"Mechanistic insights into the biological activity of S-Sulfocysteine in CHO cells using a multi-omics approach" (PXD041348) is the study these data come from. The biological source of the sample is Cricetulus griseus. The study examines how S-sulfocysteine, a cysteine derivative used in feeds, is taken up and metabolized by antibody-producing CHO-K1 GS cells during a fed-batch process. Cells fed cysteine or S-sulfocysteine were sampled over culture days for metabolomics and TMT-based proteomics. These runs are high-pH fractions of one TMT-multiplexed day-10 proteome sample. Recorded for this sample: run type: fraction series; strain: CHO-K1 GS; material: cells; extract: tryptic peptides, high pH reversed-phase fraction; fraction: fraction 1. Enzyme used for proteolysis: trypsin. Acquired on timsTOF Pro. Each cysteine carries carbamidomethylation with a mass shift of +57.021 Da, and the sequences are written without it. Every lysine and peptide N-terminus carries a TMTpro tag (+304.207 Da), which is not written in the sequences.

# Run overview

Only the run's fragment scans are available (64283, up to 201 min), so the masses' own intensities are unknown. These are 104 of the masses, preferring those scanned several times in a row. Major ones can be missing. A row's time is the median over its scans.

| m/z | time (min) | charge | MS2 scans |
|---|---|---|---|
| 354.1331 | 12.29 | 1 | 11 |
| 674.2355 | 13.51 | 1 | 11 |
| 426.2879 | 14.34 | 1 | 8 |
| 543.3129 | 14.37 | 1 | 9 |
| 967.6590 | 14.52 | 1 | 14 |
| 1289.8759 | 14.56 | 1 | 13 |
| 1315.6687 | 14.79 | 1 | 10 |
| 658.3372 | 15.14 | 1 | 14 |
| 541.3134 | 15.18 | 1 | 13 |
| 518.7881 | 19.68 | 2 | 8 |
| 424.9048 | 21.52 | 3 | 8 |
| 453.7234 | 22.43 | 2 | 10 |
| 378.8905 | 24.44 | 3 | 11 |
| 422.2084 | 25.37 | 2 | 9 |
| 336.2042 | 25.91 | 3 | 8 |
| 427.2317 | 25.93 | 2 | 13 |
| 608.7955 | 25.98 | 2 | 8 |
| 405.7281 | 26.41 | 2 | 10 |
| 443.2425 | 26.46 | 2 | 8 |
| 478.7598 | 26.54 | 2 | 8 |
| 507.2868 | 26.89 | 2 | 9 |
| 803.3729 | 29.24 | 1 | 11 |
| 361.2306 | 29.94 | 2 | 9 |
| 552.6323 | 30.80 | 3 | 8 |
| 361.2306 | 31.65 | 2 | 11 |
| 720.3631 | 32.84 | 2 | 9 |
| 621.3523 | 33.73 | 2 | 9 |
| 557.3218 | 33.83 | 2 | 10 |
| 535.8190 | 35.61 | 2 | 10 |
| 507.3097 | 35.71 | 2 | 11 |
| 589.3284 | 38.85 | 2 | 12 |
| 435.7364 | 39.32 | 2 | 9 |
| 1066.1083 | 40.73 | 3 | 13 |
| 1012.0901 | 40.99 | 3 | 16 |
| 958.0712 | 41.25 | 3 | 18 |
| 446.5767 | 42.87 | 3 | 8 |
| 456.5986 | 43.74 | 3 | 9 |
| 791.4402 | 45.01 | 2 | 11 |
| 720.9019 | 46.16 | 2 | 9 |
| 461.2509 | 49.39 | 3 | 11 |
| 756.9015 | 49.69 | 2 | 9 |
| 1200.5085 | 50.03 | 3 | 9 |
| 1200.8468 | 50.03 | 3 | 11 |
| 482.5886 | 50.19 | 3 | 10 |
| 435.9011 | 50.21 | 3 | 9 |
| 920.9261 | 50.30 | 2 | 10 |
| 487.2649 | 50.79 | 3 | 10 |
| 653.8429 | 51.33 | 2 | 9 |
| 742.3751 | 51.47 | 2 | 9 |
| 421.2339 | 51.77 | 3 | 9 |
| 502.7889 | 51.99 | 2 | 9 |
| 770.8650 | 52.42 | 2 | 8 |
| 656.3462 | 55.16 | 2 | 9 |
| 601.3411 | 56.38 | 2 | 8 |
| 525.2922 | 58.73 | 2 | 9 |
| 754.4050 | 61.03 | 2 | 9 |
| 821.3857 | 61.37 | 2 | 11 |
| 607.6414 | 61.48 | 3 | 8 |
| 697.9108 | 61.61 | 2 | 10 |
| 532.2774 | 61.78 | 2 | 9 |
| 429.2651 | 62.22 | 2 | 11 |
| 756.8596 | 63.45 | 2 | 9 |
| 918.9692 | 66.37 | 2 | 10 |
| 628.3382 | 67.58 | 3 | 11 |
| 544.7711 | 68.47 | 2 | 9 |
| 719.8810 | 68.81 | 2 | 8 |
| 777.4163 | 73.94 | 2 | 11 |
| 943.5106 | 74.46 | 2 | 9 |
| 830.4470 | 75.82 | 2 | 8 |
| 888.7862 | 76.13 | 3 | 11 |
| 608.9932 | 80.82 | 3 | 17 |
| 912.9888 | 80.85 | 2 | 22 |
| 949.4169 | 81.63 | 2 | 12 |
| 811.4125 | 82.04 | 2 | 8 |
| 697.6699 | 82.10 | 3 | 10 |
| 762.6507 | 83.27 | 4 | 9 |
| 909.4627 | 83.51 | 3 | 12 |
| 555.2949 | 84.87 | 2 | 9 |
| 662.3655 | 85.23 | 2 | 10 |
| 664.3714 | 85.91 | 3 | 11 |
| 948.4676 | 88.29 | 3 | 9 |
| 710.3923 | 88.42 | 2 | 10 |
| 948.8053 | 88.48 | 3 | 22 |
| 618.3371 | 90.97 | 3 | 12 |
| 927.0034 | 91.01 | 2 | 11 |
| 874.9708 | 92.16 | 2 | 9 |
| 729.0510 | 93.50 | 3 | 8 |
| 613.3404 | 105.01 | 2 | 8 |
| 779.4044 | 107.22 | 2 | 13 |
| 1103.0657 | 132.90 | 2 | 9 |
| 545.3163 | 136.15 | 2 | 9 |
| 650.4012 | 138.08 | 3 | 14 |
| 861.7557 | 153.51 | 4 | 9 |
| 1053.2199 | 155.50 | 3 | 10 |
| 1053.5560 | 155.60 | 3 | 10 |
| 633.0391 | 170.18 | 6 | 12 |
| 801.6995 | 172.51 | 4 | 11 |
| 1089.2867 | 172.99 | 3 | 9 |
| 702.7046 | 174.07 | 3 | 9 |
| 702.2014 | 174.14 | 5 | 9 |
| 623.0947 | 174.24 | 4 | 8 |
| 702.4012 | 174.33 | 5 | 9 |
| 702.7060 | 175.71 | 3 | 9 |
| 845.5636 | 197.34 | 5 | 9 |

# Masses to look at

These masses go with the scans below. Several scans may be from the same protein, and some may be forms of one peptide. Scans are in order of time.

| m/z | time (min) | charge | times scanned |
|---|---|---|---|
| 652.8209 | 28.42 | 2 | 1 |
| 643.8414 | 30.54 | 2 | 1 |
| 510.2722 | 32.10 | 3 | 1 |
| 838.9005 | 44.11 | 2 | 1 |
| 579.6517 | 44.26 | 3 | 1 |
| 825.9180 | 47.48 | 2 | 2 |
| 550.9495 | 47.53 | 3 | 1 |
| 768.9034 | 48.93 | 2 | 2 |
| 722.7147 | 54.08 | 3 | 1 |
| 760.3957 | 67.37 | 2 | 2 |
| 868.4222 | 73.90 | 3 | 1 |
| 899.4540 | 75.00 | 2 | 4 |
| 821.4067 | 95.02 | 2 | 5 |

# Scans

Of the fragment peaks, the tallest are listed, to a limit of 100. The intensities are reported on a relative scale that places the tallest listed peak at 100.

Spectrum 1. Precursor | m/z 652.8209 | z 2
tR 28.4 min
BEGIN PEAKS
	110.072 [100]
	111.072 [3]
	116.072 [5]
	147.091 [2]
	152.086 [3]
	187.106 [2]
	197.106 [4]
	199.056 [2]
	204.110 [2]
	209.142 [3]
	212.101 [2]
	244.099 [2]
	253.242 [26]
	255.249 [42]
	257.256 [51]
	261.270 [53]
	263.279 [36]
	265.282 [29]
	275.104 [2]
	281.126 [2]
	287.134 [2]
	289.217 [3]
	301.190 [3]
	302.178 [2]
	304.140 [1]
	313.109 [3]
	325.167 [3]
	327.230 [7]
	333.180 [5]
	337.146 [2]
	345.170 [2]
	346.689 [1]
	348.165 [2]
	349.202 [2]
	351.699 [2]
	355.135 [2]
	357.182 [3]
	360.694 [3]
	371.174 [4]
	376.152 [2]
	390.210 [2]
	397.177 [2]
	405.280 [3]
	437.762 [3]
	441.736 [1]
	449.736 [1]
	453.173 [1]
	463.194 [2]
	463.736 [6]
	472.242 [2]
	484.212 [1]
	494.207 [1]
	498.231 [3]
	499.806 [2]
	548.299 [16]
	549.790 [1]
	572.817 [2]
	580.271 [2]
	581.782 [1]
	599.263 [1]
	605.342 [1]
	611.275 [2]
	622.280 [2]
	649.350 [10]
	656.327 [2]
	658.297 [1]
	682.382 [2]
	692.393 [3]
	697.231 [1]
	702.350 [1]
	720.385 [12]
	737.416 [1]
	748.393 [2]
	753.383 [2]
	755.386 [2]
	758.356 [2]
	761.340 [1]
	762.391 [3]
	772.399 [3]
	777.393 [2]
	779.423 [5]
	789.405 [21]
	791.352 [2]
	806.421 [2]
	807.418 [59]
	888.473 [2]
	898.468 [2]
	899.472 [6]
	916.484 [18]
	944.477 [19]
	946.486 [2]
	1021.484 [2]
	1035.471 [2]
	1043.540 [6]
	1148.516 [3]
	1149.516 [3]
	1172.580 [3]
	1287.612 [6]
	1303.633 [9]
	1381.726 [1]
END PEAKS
Marked peaks: y4+ (498.231), b2+ +QD (548.299), b3+ +T (649.350), b4+ +A (720.385), b5+ +S (807.418), b6+ +H (944.477), b7+ +V (1043.540), b8+ +E (1172.580), b5-H2O+ (789.405), b6-H2O++ (463.736), a1+ (405.280), a4+ (692.393), a5+ (779.423), a6+ (916.484), immonium H (110.072)
Possible identities: {"QDTASHVEN": "firm"}
Source protein: Condensin complex subunit 2 (Ncaph, A0A9J7JTW2)

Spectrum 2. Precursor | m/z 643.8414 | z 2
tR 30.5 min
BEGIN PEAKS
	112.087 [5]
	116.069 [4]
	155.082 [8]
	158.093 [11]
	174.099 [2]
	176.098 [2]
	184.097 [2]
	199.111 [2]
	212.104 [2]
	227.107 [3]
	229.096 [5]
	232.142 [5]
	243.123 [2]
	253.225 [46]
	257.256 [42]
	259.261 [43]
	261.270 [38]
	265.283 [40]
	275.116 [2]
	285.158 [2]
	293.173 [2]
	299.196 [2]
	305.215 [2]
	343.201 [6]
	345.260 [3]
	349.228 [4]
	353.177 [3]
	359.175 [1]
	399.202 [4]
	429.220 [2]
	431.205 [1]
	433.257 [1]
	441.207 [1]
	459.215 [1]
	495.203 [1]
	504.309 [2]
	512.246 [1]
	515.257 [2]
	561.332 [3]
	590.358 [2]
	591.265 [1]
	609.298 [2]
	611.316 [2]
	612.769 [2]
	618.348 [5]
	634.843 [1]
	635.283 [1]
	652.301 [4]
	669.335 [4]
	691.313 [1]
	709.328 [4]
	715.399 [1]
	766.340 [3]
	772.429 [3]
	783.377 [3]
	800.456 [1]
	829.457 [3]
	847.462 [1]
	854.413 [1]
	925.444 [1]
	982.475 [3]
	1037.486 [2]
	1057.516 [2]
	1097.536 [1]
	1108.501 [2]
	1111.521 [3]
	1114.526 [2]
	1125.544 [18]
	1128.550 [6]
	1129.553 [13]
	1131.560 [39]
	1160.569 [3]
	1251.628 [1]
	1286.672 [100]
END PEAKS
Marked peaks: y2+ +GR (232.142), y5+ +GPE (515.257), y7+ +PG (669.335), y9+ +GG (783.377), y10+ +A (854.413), y11+ +A (925.444), b3+ +GAA (504.309), b4+ +G (561.332), b5+ +G (618.348), b6+ +P (715.399), b7+ +G (772.429), b8+ +G (829.457), y1-NH3+ (158.093), y4-NH3+ (441.207), y7-NH3+ (652.301), y8-NH3+ (709.328), y9-NH3+ (766.340), a5+ (590.358), precursor-H2O++ (634.843), precursor+ (1286.672), immonium R-NH3 (112.087), intact tag (305.215)
Possible identities: {"GAAGGPGGPEGR": "good"}
Source protein: Solute carrier family 12 member 9 (Slc12a9, A0A8C2QDJ9)

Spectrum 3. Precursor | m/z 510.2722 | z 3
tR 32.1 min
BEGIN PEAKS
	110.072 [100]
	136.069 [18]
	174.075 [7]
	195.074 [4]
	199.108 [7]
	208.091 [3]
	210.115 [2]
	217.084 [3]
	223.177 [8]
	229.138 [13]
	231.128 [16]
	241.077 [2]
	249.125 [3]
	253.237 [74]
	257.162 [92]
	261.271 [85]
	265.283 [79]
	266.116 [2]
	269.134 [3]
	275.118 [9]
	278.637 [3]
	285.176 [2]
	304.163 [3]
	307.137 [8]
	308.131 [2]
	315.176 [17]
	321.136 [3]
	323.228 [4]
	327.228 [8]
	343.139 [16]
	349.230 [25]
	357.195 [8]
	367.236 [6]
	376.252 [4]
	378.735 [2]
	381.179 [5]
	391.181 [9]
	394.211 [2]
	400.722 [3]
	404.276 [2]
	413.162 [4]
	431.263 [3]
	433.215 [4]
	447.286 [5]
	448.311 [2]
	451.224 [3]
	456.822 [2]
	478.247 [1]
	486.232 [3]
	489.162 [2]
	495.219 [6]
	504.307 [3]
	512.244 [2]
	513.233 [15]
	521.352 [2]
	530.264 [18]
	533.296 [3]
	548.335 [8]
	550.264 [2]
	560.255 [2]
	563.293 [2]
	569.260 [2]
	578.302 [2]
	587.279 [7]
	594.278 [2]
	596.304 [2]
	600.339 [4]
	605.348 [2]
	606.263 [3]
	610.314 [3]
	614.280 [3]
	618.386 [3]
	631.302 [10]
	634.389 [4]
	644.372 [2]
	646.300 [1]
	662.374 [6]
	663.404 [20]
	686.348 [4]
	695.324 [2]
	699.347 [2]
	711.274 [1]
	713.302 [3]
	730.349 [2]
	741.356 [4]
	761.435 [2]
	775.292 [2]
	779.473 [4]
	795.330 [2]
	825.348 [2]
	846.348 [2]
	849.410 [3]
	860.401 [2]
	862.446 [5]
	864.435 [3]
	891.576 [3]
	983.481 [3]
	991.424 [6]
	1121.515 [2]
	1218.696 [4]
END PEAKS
Marked peaks: y2+ +ER (304.163), y4+ +PE (530.264), y5+ +T (631.302), b1+ +A (376.252), b2+ +A (447.286), b3+ +T (548.335), b4+ +N (662.374), y4-H2O+ (512.244), y4-NH3+ (513.233), y5-NH3+ (614.280), y7-H2O+ (849.410), b4-H2O+ (644.372), immonium H (110.072)
Possible identities: {"AATNHVTPEER": "firm"}
Source protein: Homologous-pairing protein 2 homolog (Psmc3ip, G3HLX7)

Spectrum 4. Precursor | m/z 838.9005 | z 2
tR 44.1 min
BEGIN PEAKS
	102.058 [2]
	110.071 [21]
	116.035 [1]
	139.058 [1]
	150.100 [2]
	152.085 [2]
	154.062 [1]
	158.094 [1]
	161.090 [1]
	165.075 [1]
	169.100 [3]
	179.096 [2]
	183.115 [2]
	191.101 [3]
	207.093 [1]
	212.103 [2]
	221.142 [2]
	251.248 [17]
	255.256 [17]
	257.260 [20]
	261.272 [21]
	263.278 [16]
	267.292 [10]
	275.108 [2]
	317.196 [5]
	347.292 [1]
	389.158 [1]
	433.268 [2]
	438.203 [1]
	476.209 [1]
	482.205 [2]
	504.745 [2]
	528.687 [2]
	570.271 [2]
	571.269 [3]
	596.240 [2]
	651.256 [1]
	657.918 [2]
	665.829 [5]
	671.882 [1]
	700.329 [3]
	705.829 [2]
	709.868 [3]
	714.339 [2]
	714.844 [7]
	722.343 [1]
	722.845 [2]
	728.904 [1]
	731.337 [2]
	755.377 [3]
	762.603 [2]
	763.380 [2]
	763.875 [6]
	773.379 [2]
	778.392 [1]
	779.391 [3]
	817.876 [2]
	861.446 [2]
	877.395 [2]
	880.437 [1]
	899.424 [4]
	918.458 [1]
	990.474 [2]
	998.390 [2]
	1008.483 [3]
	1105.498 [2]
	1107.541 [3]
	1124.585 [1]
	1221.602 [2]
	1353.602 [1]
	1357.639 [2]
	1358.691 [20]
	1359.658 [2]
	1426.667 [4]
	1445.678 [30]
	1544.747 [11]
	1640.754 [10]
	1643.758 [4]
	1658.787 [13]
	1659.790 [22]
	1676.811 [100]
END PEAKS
Marked peaks: y5+ (570.271), y8+ +TEV (899.424), b1+ +Q (433.268), b4+ +ETD (778.392), b6+ +TE (1008.483), b7+ +V (1107.541), b8+ +N (1221.602), b10+ +HS (1445.678), b11+ +V (1544.747), y1-NH3+ (116.035), y4-H2O+ (438.203), b6-H2O+ (990.474), b10-H2O++ (714.339), b10-NH3++ (714.844), b11-H2O++ (763.875), precursor+ (1676.811), immonium H (110.071)
Possible identities: {"QETDTEVNHSVN": "firm"}
Source protein: Condensin complex subunit 2 (Ncaph, A0A9J7JTW2)

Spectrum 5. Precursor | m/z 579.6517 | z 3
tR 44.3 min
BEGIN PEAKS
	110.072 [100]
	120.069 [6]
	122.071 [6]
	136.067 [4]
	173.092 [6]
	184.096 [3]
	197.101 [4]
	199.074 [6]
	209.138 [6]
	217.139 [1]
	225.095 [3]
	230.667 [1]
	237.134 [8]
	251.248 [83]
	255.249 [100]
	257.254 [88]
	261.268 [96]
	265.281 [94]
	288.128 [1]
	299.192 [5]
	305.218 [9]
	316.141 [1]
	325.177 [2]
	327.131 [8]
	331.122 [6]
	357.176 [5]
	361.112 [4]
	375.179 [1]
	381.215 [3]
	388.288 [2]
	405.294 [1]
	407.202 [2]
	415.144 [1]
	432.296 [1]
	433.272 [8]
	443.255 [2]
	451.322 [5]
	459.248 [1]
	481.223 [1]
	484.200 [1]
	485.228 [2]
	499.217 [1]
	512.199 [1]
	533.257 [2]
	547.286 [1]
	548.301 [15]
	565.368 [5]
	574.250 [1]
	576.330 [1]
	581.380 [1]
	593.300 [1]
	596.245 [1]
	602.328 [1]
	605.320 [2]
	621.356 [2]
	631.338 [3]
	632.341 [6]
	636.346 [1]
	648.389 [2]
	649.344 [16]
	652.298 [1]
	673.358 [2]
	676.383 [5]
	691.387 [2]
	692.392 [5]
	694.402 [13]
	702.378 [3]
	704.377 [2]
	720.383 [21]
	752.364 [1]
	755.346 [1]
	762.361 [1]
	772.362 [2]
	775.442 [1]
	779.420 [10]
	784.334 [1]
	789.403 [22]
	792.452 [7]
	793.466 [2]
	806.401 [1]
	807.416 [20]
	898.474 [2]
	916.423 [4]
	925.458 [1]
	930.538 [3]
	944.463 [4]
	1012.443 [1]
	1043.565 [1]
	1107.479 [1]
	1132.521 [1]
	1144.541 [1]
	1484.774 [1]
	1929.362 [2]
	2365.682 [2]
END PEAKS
Compared with scan 1, this peptide measures about 432.31 Da heavier. Shared peaks include scan 1's b2+, b3+, b4+, b5+ and b6+. Moved by the same mass: scan 1's y4+ to 930.538 (y5+ here).
Marked peaks: y1+ +K (451.322), y2+ +N (565.368), y3+ +E (694.402), y4+ +V (793.466), y5+ +H (930.538), b1+ +Q (433.272), b2+ +D (548.301), b3+ +T (649.344), b4+ +A (720.383), b5+ +S (807.416), b6+ +H (944.463), b7+ +V (1043.565), y3-H2O+ (676.383), b3-H2O+ (631.338), b4-H2O+ (702.378), b5-H2O+ (789.403), a3+ (621.356), a4+ (692.392), a5+ (779.420), immonium H (110.072)
Possible identities: {"QDTASHVENK": "firm"}
Source protein: Condensin complex subunit 2 (Ncaph, A0A9J7JTW2)

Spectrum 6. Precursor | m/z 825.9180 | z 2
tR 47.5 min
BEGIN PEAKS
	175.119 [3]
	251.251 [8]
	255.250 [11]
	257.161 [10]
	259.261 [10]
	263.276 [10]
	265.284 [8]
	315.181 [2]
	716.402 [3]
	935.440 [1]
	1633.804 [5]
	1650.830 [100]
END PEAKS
Marked peaks: y1+ +R (175.119), y6+ (716.402), b6+ (935.440), y2-NH3+ (257.161), precursor+ (1650.830)
Possible identities: {"NSANEDNVTQVR": "tentative"}
Source protein: Catalase (Cat, G3GYY6), if the peptide is right

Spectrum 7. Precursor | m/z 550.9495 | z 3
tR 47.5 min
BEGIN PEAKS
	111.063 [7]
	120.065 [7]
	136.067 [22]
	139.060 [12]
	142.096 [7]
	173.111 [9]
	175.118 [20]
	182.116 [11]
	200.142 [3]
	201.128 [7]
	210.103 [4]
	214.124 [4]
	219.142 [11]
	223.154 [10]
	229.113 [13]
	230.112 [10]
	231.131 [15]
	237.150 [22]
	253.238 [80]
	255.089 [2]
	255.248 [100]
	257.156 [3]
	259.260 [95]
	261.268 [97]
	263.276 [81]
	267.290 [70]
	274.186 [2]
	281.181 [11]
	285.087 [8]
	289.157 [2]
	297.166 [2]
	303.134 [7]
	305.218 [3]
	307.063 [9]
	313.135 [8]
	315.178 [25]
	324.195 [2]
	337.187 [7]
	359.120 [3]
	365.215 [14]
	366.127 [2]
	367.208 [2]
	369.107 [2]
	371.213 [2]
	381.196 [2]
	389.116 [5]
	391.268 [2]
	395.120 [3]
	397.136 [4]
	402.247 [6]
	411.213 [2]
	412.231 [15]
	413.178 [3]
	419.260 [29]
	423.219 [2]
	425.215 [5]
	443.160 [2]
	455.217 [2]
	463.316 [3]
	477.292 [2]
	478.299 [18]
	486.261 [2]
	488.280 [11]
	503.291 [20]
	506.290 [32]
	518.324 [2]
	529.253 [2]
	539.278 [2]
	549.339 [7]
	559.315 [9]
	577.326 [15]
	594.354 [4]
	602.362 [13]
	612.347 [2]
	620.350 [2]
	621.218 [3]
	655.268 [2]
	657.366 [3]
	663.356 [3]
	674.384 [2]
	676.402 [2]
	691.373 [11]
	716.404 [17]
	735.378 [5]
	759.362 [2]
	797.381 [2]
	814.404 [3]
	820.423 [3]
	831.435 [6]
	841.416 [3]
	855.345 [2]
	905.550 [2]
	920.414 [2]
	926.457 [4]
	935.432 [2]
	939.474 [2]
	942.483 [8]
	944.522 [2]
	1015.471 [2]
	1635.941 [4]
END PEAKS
Marked peaks: y1+ +R (175.118), y2+ +V (274.186), y3+ +Q (402.247), y4+ +T (503.291), y5+ +V (602.362), y6+ +N (716.404), y7+ +D (831.435), b1+ +N (419.260), b2+ +S (506.290), b3+ +A (577.326), b4+ +N (691.373), b5+ +E (820.423), b6+ +D (935.432), y2-NH3+ (257.156), y4-NH3+ (486.261), y7-NH3+ (814.404), y9-NH3++ (529.253), b2-H2O+ (488.280), b3-H2O+ (559.315), a1+ (391.268), a2+ (478.299), a3+ (549.339), NED internal (359.120)
Possible identities: {"NSANEDNVTQVR": "firm"}
Source protein: Catalase (Cat, G3GYY6)

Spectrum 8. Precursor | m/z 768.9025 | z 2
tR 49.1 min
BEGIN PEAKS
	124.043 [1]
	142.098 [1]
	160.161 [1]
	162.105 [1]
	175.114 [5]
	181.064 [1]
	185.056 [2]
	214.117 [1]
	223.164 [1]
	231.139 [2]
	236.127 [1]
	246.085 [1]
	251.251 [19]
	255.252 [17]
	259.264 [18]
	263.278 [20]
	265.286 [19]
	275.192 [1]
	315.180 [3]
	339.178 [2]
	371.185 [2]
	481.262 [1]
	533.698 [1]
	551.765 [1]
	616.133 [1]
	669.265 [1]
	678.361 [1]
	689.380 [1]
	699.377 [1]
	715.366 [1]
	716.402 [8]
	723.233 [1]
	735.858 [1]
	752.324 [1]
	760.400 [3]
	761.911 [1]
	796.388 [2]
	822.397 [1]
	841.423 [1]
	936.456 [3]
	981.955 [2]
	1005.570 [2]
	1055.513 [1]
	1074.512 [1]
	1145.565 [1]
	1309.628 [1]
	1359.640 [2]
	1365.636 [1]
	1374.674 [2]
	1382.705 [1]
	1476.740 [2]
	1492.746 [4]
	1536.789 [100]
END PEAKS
Marked peaks: y6+ (716.402), y9+ +NED (1074.512), y10+ +A (1145.565), y6-NH3+ (699.377), precursor-NH3++ (760.400), precursor+ (1536.789)
Possible identities: {"SANEDNVTQVR": "fair"}
Source protein: Catalase (Cat, G3GYY6), if the peptide is right

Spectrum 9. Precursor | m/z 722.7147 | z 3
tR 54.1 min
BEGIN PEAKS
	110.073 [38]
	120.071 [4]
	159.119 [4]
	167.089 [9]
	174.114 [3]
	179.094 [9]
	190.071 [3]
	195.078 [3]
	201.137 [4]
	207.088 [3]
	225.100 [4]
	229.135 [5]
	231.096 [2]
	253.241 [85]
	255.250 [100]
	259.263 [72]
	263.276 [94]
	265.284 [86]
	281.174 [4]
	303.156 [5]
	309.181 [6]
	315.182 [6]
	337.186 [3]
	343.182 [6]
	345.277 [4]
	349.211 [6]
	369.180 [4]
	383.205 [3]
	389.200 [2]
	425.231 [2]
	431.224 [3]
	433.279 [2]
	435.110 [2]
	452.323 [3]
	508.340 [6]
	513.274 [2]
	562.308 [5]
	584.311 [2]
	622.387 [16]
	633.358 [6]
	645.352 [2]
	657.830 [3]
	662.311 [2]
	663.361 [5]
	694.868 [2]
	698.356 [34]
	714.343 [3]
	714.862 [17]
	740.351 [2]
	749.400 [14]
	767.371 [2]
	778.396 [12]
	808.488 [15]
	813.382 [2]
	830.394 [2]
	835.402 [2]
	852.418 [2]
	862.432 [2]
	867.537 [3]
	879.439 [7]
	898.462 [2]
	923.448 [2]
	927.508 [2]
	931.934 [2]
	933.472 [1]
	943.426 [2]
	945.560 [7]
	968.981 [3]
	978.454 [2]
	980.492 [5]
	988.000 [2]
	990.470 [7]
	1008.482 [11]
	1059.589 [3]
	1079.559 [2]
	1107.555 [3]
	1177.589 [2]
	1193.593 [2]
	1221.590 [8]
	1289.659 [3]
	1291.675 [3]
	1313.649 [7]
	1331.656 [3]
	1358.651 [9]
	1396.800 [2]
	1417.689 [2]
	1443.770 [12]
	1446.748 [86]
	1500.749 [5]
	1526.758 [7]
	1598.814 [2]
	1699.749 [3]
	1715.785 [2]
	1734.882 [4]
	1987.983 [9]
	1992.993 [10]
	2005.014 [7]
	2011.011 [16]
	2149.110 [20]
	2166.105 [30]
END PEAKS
Relative to scan 4, this peptide measures about 489.34 Da heavier. Recurring here: that scan's b1+, b4+, b6+, b7+ and b8+. Moved by the same mass: scan 4's y5+ to 1059.589 (y7+ here).
Marked peaks: y2+ +GK (508.340), y3+ +N (622.387), y5+ +SV (808.488), y6+ +H (945.560), y7+ +N (1059.589), y10++ +TEV (694.868), b1+ +Q (433.279), b2+ +E (562.308), b3+ +T (663.361), b4+ +D (778.396), b5+ +T (879.439), b6+ +E (1008.482), b7+ +V (1107.555), b8+ +N (1221.590), b9+ +H (1358.651), b13+ (1715.785), b3-H2O+ (645.352), b6-H2O+ (990.470), b10-H2O++ (714.343), b11-H2O+ (1526.758), a6+ (980.492), a7+ (1079.559), a8+ (1193.593), immonium H (110.073)
Possible identities: {"QETDTEVNHSVNGK": "firm"}
Source protein: Condensin complex subunit 2 (Ncaph, A0A9J7JTW2)

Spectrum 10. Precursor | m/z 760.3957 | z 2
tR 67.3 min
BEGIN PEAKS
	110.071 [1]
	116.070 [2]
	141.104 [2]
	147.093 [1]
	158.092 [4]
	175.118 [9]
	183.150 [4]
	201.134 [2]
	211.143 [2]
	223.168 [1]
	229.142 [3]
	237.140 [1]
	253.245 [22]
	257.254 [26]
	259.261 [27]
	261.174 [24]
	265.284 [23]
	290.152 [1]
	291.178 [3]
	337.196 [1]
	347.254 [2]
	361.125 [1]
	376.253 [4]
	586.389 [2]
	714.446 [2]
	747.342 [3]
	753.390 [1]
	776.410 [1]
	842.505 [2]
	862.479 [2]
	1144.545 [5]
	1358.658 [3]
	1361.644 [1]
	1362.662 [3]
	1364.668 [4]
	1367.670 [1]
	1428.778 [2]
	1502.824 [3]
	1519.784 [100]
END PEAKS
Marked peaks: y1+ +R (175.118), y9+ (1144.545), b1+ +A (376.253), b3+ +PL (586.389), b4+ +Q (714.446), b5+ +Q (842.505), y1-NH3+ (158.092), precursor+ (1519.784)
Possible identities: {"APLQQCVEDR": "good"}
Source protein: Condensin complex subunit 2 (Ncaph, A0A9J7JTW2)

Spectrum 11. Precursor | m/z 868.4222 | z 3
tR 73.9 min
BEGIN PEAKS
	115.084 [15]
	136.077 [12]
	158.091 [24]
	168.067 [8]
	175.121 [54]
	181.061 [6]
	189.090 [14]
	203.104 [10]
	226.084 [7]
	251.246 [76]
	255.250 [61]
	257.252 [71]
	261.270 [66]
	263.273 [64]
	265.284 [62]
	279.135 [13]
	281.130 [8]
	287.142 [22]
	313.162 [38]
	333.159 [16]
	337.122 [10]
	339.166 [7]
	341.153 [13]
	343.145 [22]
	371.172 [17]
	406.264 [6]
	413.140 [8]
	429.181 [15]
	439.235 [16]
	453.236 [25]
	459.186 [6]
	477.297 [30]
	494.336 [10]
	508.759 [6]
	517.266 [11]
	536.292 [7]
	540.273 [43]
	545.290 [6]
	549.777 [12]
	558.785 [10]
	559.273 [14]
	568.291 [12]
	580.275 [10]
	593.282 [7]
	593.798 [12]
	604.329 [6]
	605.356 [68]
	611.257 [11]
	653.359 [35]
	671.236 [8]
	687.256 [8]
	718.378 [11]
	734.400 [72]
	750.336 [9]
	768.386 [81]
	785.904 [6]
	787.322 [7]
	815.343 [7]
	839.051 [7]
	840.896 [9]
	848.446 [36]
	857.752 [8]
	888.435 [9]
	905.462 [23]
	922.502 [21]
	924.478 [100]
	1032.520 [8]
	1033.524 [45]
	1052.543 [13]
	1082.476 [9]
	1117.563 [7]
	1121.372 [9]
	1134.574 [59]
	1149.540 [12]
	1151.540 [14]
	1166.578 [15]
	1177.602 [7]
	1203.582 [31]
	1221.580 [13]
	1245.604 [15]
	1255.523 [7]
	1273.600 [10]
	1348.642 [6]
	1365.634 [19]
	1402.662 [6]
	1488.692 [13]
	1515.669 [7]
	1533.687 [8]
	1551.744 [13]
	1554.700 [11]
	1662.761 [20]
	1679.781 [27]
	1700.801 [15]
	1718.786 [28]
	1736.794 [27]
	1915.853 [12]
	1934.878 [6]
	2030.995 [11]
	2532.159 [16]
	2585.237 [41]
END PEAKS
Marked peaks: y1+ +R (175.121), y3+ +TY (439.235), y4+ +T (540.273), y5+ +I (653.359), y6+ +D (768.386), y8+ +GV (924.478), y9+ +Q (1052.543), y10+ +N (1166.578), b1+ +T (406.264), b2+ +A (477.297), b3+ +Q (605.356), b4+ +E (734.400), b5+ +N (848.446), b6+ +G (905.462), b7+ +Q (1033.524), b8+ +T (1134.574), b9+ +S (1221.580), b12+ +SEN (1551.744), b13+ +Q (1679.781), b14+ +G (1736.794), y1-NH3+ (158.091), y10-NH3+ (1149.540), y12-NH3+ (1365.634), y15-H2O++ (840.896), b6-NH3+ (888.435), b8-NH3+ (1117.563), b9-H2O+ (1203.582), b12-H2O+ (1533.687), b13-NH3+ (1662.761), b14-H2O+ (1718.786), TT internal (203.104), SENQ internal (459.186), immonium Y (136.077)
Possible identities: {"TAQENGQTSSENQGVDITTYR": "firm"}
Source protein: Condensin complex subunit 2 (Ncaph, A0A9J7JTW2)

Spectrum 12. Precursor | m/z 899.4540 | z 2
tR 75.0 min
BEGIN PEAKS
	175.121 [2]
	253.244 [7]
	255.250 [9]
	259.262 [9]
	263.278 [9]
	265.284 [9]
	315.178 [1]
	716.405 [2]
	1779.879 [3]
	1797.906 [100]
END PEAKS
Marked peaks: y1+ +R (175.121), y6+ (716.405), precursor+ (1797.906)
Possible identities: {"FNSANEDNVTQVR": "tentative"}
Source protein: Catalase (Cat, G3GYY6), if the peptide is right

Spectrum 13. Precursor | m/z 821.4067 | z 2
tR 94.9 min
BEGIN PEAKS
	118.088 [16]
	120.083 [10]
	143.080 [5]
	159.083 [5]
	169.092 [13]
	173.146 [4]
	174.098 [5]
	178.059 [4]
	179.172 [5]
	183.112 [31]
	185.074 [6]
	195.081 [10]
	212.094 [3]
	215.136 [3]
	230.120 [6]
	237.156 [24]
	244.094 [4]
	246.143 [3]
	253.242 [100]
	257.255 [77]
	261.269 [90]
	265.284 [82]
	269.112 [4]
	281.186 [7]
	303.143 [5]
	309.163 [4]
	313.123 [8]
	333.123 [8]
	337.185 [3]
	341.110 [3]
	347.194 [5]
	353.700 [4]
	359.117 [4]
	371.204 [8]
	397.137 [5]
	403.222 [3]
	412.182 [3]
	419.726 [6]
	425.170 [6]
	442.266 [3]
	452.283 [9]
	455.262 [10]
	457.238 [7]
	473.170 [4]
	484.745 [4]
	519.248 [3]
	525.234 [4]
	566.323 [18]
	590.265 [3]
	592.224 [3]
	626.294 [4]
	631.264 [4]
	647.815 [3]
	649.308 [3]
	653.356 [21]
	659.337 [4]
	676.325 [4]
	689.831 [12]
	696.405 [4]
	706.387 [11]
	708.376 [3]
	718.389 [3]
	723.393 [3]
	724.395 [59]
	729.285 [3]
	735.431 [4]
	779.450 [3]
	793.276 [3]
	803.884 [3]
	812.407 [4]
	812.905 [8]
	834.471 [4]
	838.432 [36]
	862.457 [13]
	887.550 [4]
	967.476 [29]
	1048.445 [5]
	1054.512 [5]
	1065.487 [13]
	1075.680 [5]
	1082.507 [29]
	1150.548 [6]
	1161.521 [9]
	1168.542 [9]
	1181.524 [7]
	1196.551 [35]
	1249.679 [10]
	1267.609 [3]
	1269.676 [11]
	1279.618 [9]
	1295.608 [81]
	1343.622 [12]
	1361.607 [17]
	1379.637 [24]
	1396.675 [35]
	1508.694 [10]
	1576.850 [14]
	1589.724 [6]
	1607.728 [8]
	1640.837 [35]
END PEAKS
Marked peaks: y1+ +V (118.088), y2+ +Q (246.143), y3+ +T (347.194), b1+ +F (452.283), b2+ +N (566.323), b3+ +S (653.356), b4+ +A (724.395), b5+ +N (838.432), b6+ +E (967.476), b7+ +D (1082.507), b8+ +N (1196.551), b9+ +V (1295.608), b10+ +T (1396.675), b4-H2O+ (706.387), b7-NH3+ (1065.487), b10-NH3+ (1379.637), a7+ (1054.512), precursor-H2O++ (812.407), precursor-NH3++ (812.905), NED-H2O internal (341.110), NED internal (359.117), immonium F (120.083)
Possible identities: {"FNSANEDNVTQV": "firm"}
Source protein: Catalase (Cat, G3GYY6)

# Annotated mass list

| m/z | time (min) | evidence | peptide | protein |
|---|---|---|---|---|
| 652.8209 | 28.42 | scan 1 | QDTASHVEN | Ncaph |
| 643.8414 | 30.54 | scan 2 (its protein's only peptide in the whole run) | GAAGGPGGPEGR | Slc12a9 (rests on one peptide) |
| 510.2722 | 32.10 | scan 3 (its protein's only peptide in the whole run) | AATNHVTPEER | Psmc3ip (rests on one peptide) |
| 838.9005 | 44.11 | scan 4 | QETDTEVNHSVN | Ncaph |
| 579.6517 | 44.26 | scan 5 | QDTASHVENK | Ncaph |
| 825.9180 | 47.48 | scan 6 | NSANEDNVTQVR (uncertain) | Cat, if the peptide is right |
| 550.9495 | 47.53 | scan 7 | NSANEDNVTQVR | Cat |
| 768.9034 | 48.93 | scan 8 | SANEDNVTQVR (uncertain) | Cat, if the peptide is right |
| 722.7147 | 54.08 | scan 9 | QETDTEVNHSVNGK | Ncaph |
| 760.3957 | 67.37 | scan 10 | APLQQCVEDR | Ncaph |
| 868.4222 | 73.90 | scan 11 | TAQENGQTSSENQGVDITTYR | Ncaph |
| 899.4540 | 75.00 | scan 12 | FNSANEDNVTQVR (uncertain) | Cat, if the peptide is right |
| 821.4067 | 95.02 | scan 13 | FNSANEDNVTQV | Cat |

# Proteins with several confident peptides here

- Scans 1, 4, 5, 9, 10 and 11: 6 peptides of Condensin complex subunit 2 (Ncaph, A0A9J7JTW2). These scans cover residues 298-307, 446-455, 590-610 and 654-667 of its 734 residues.
- Scans 7 and 13: 2 peptides of Catalase (Cat, G3GYY6). These scans cover residues 460-472 of its 555 residues. Scans 6, 8 and 12 may belong here too.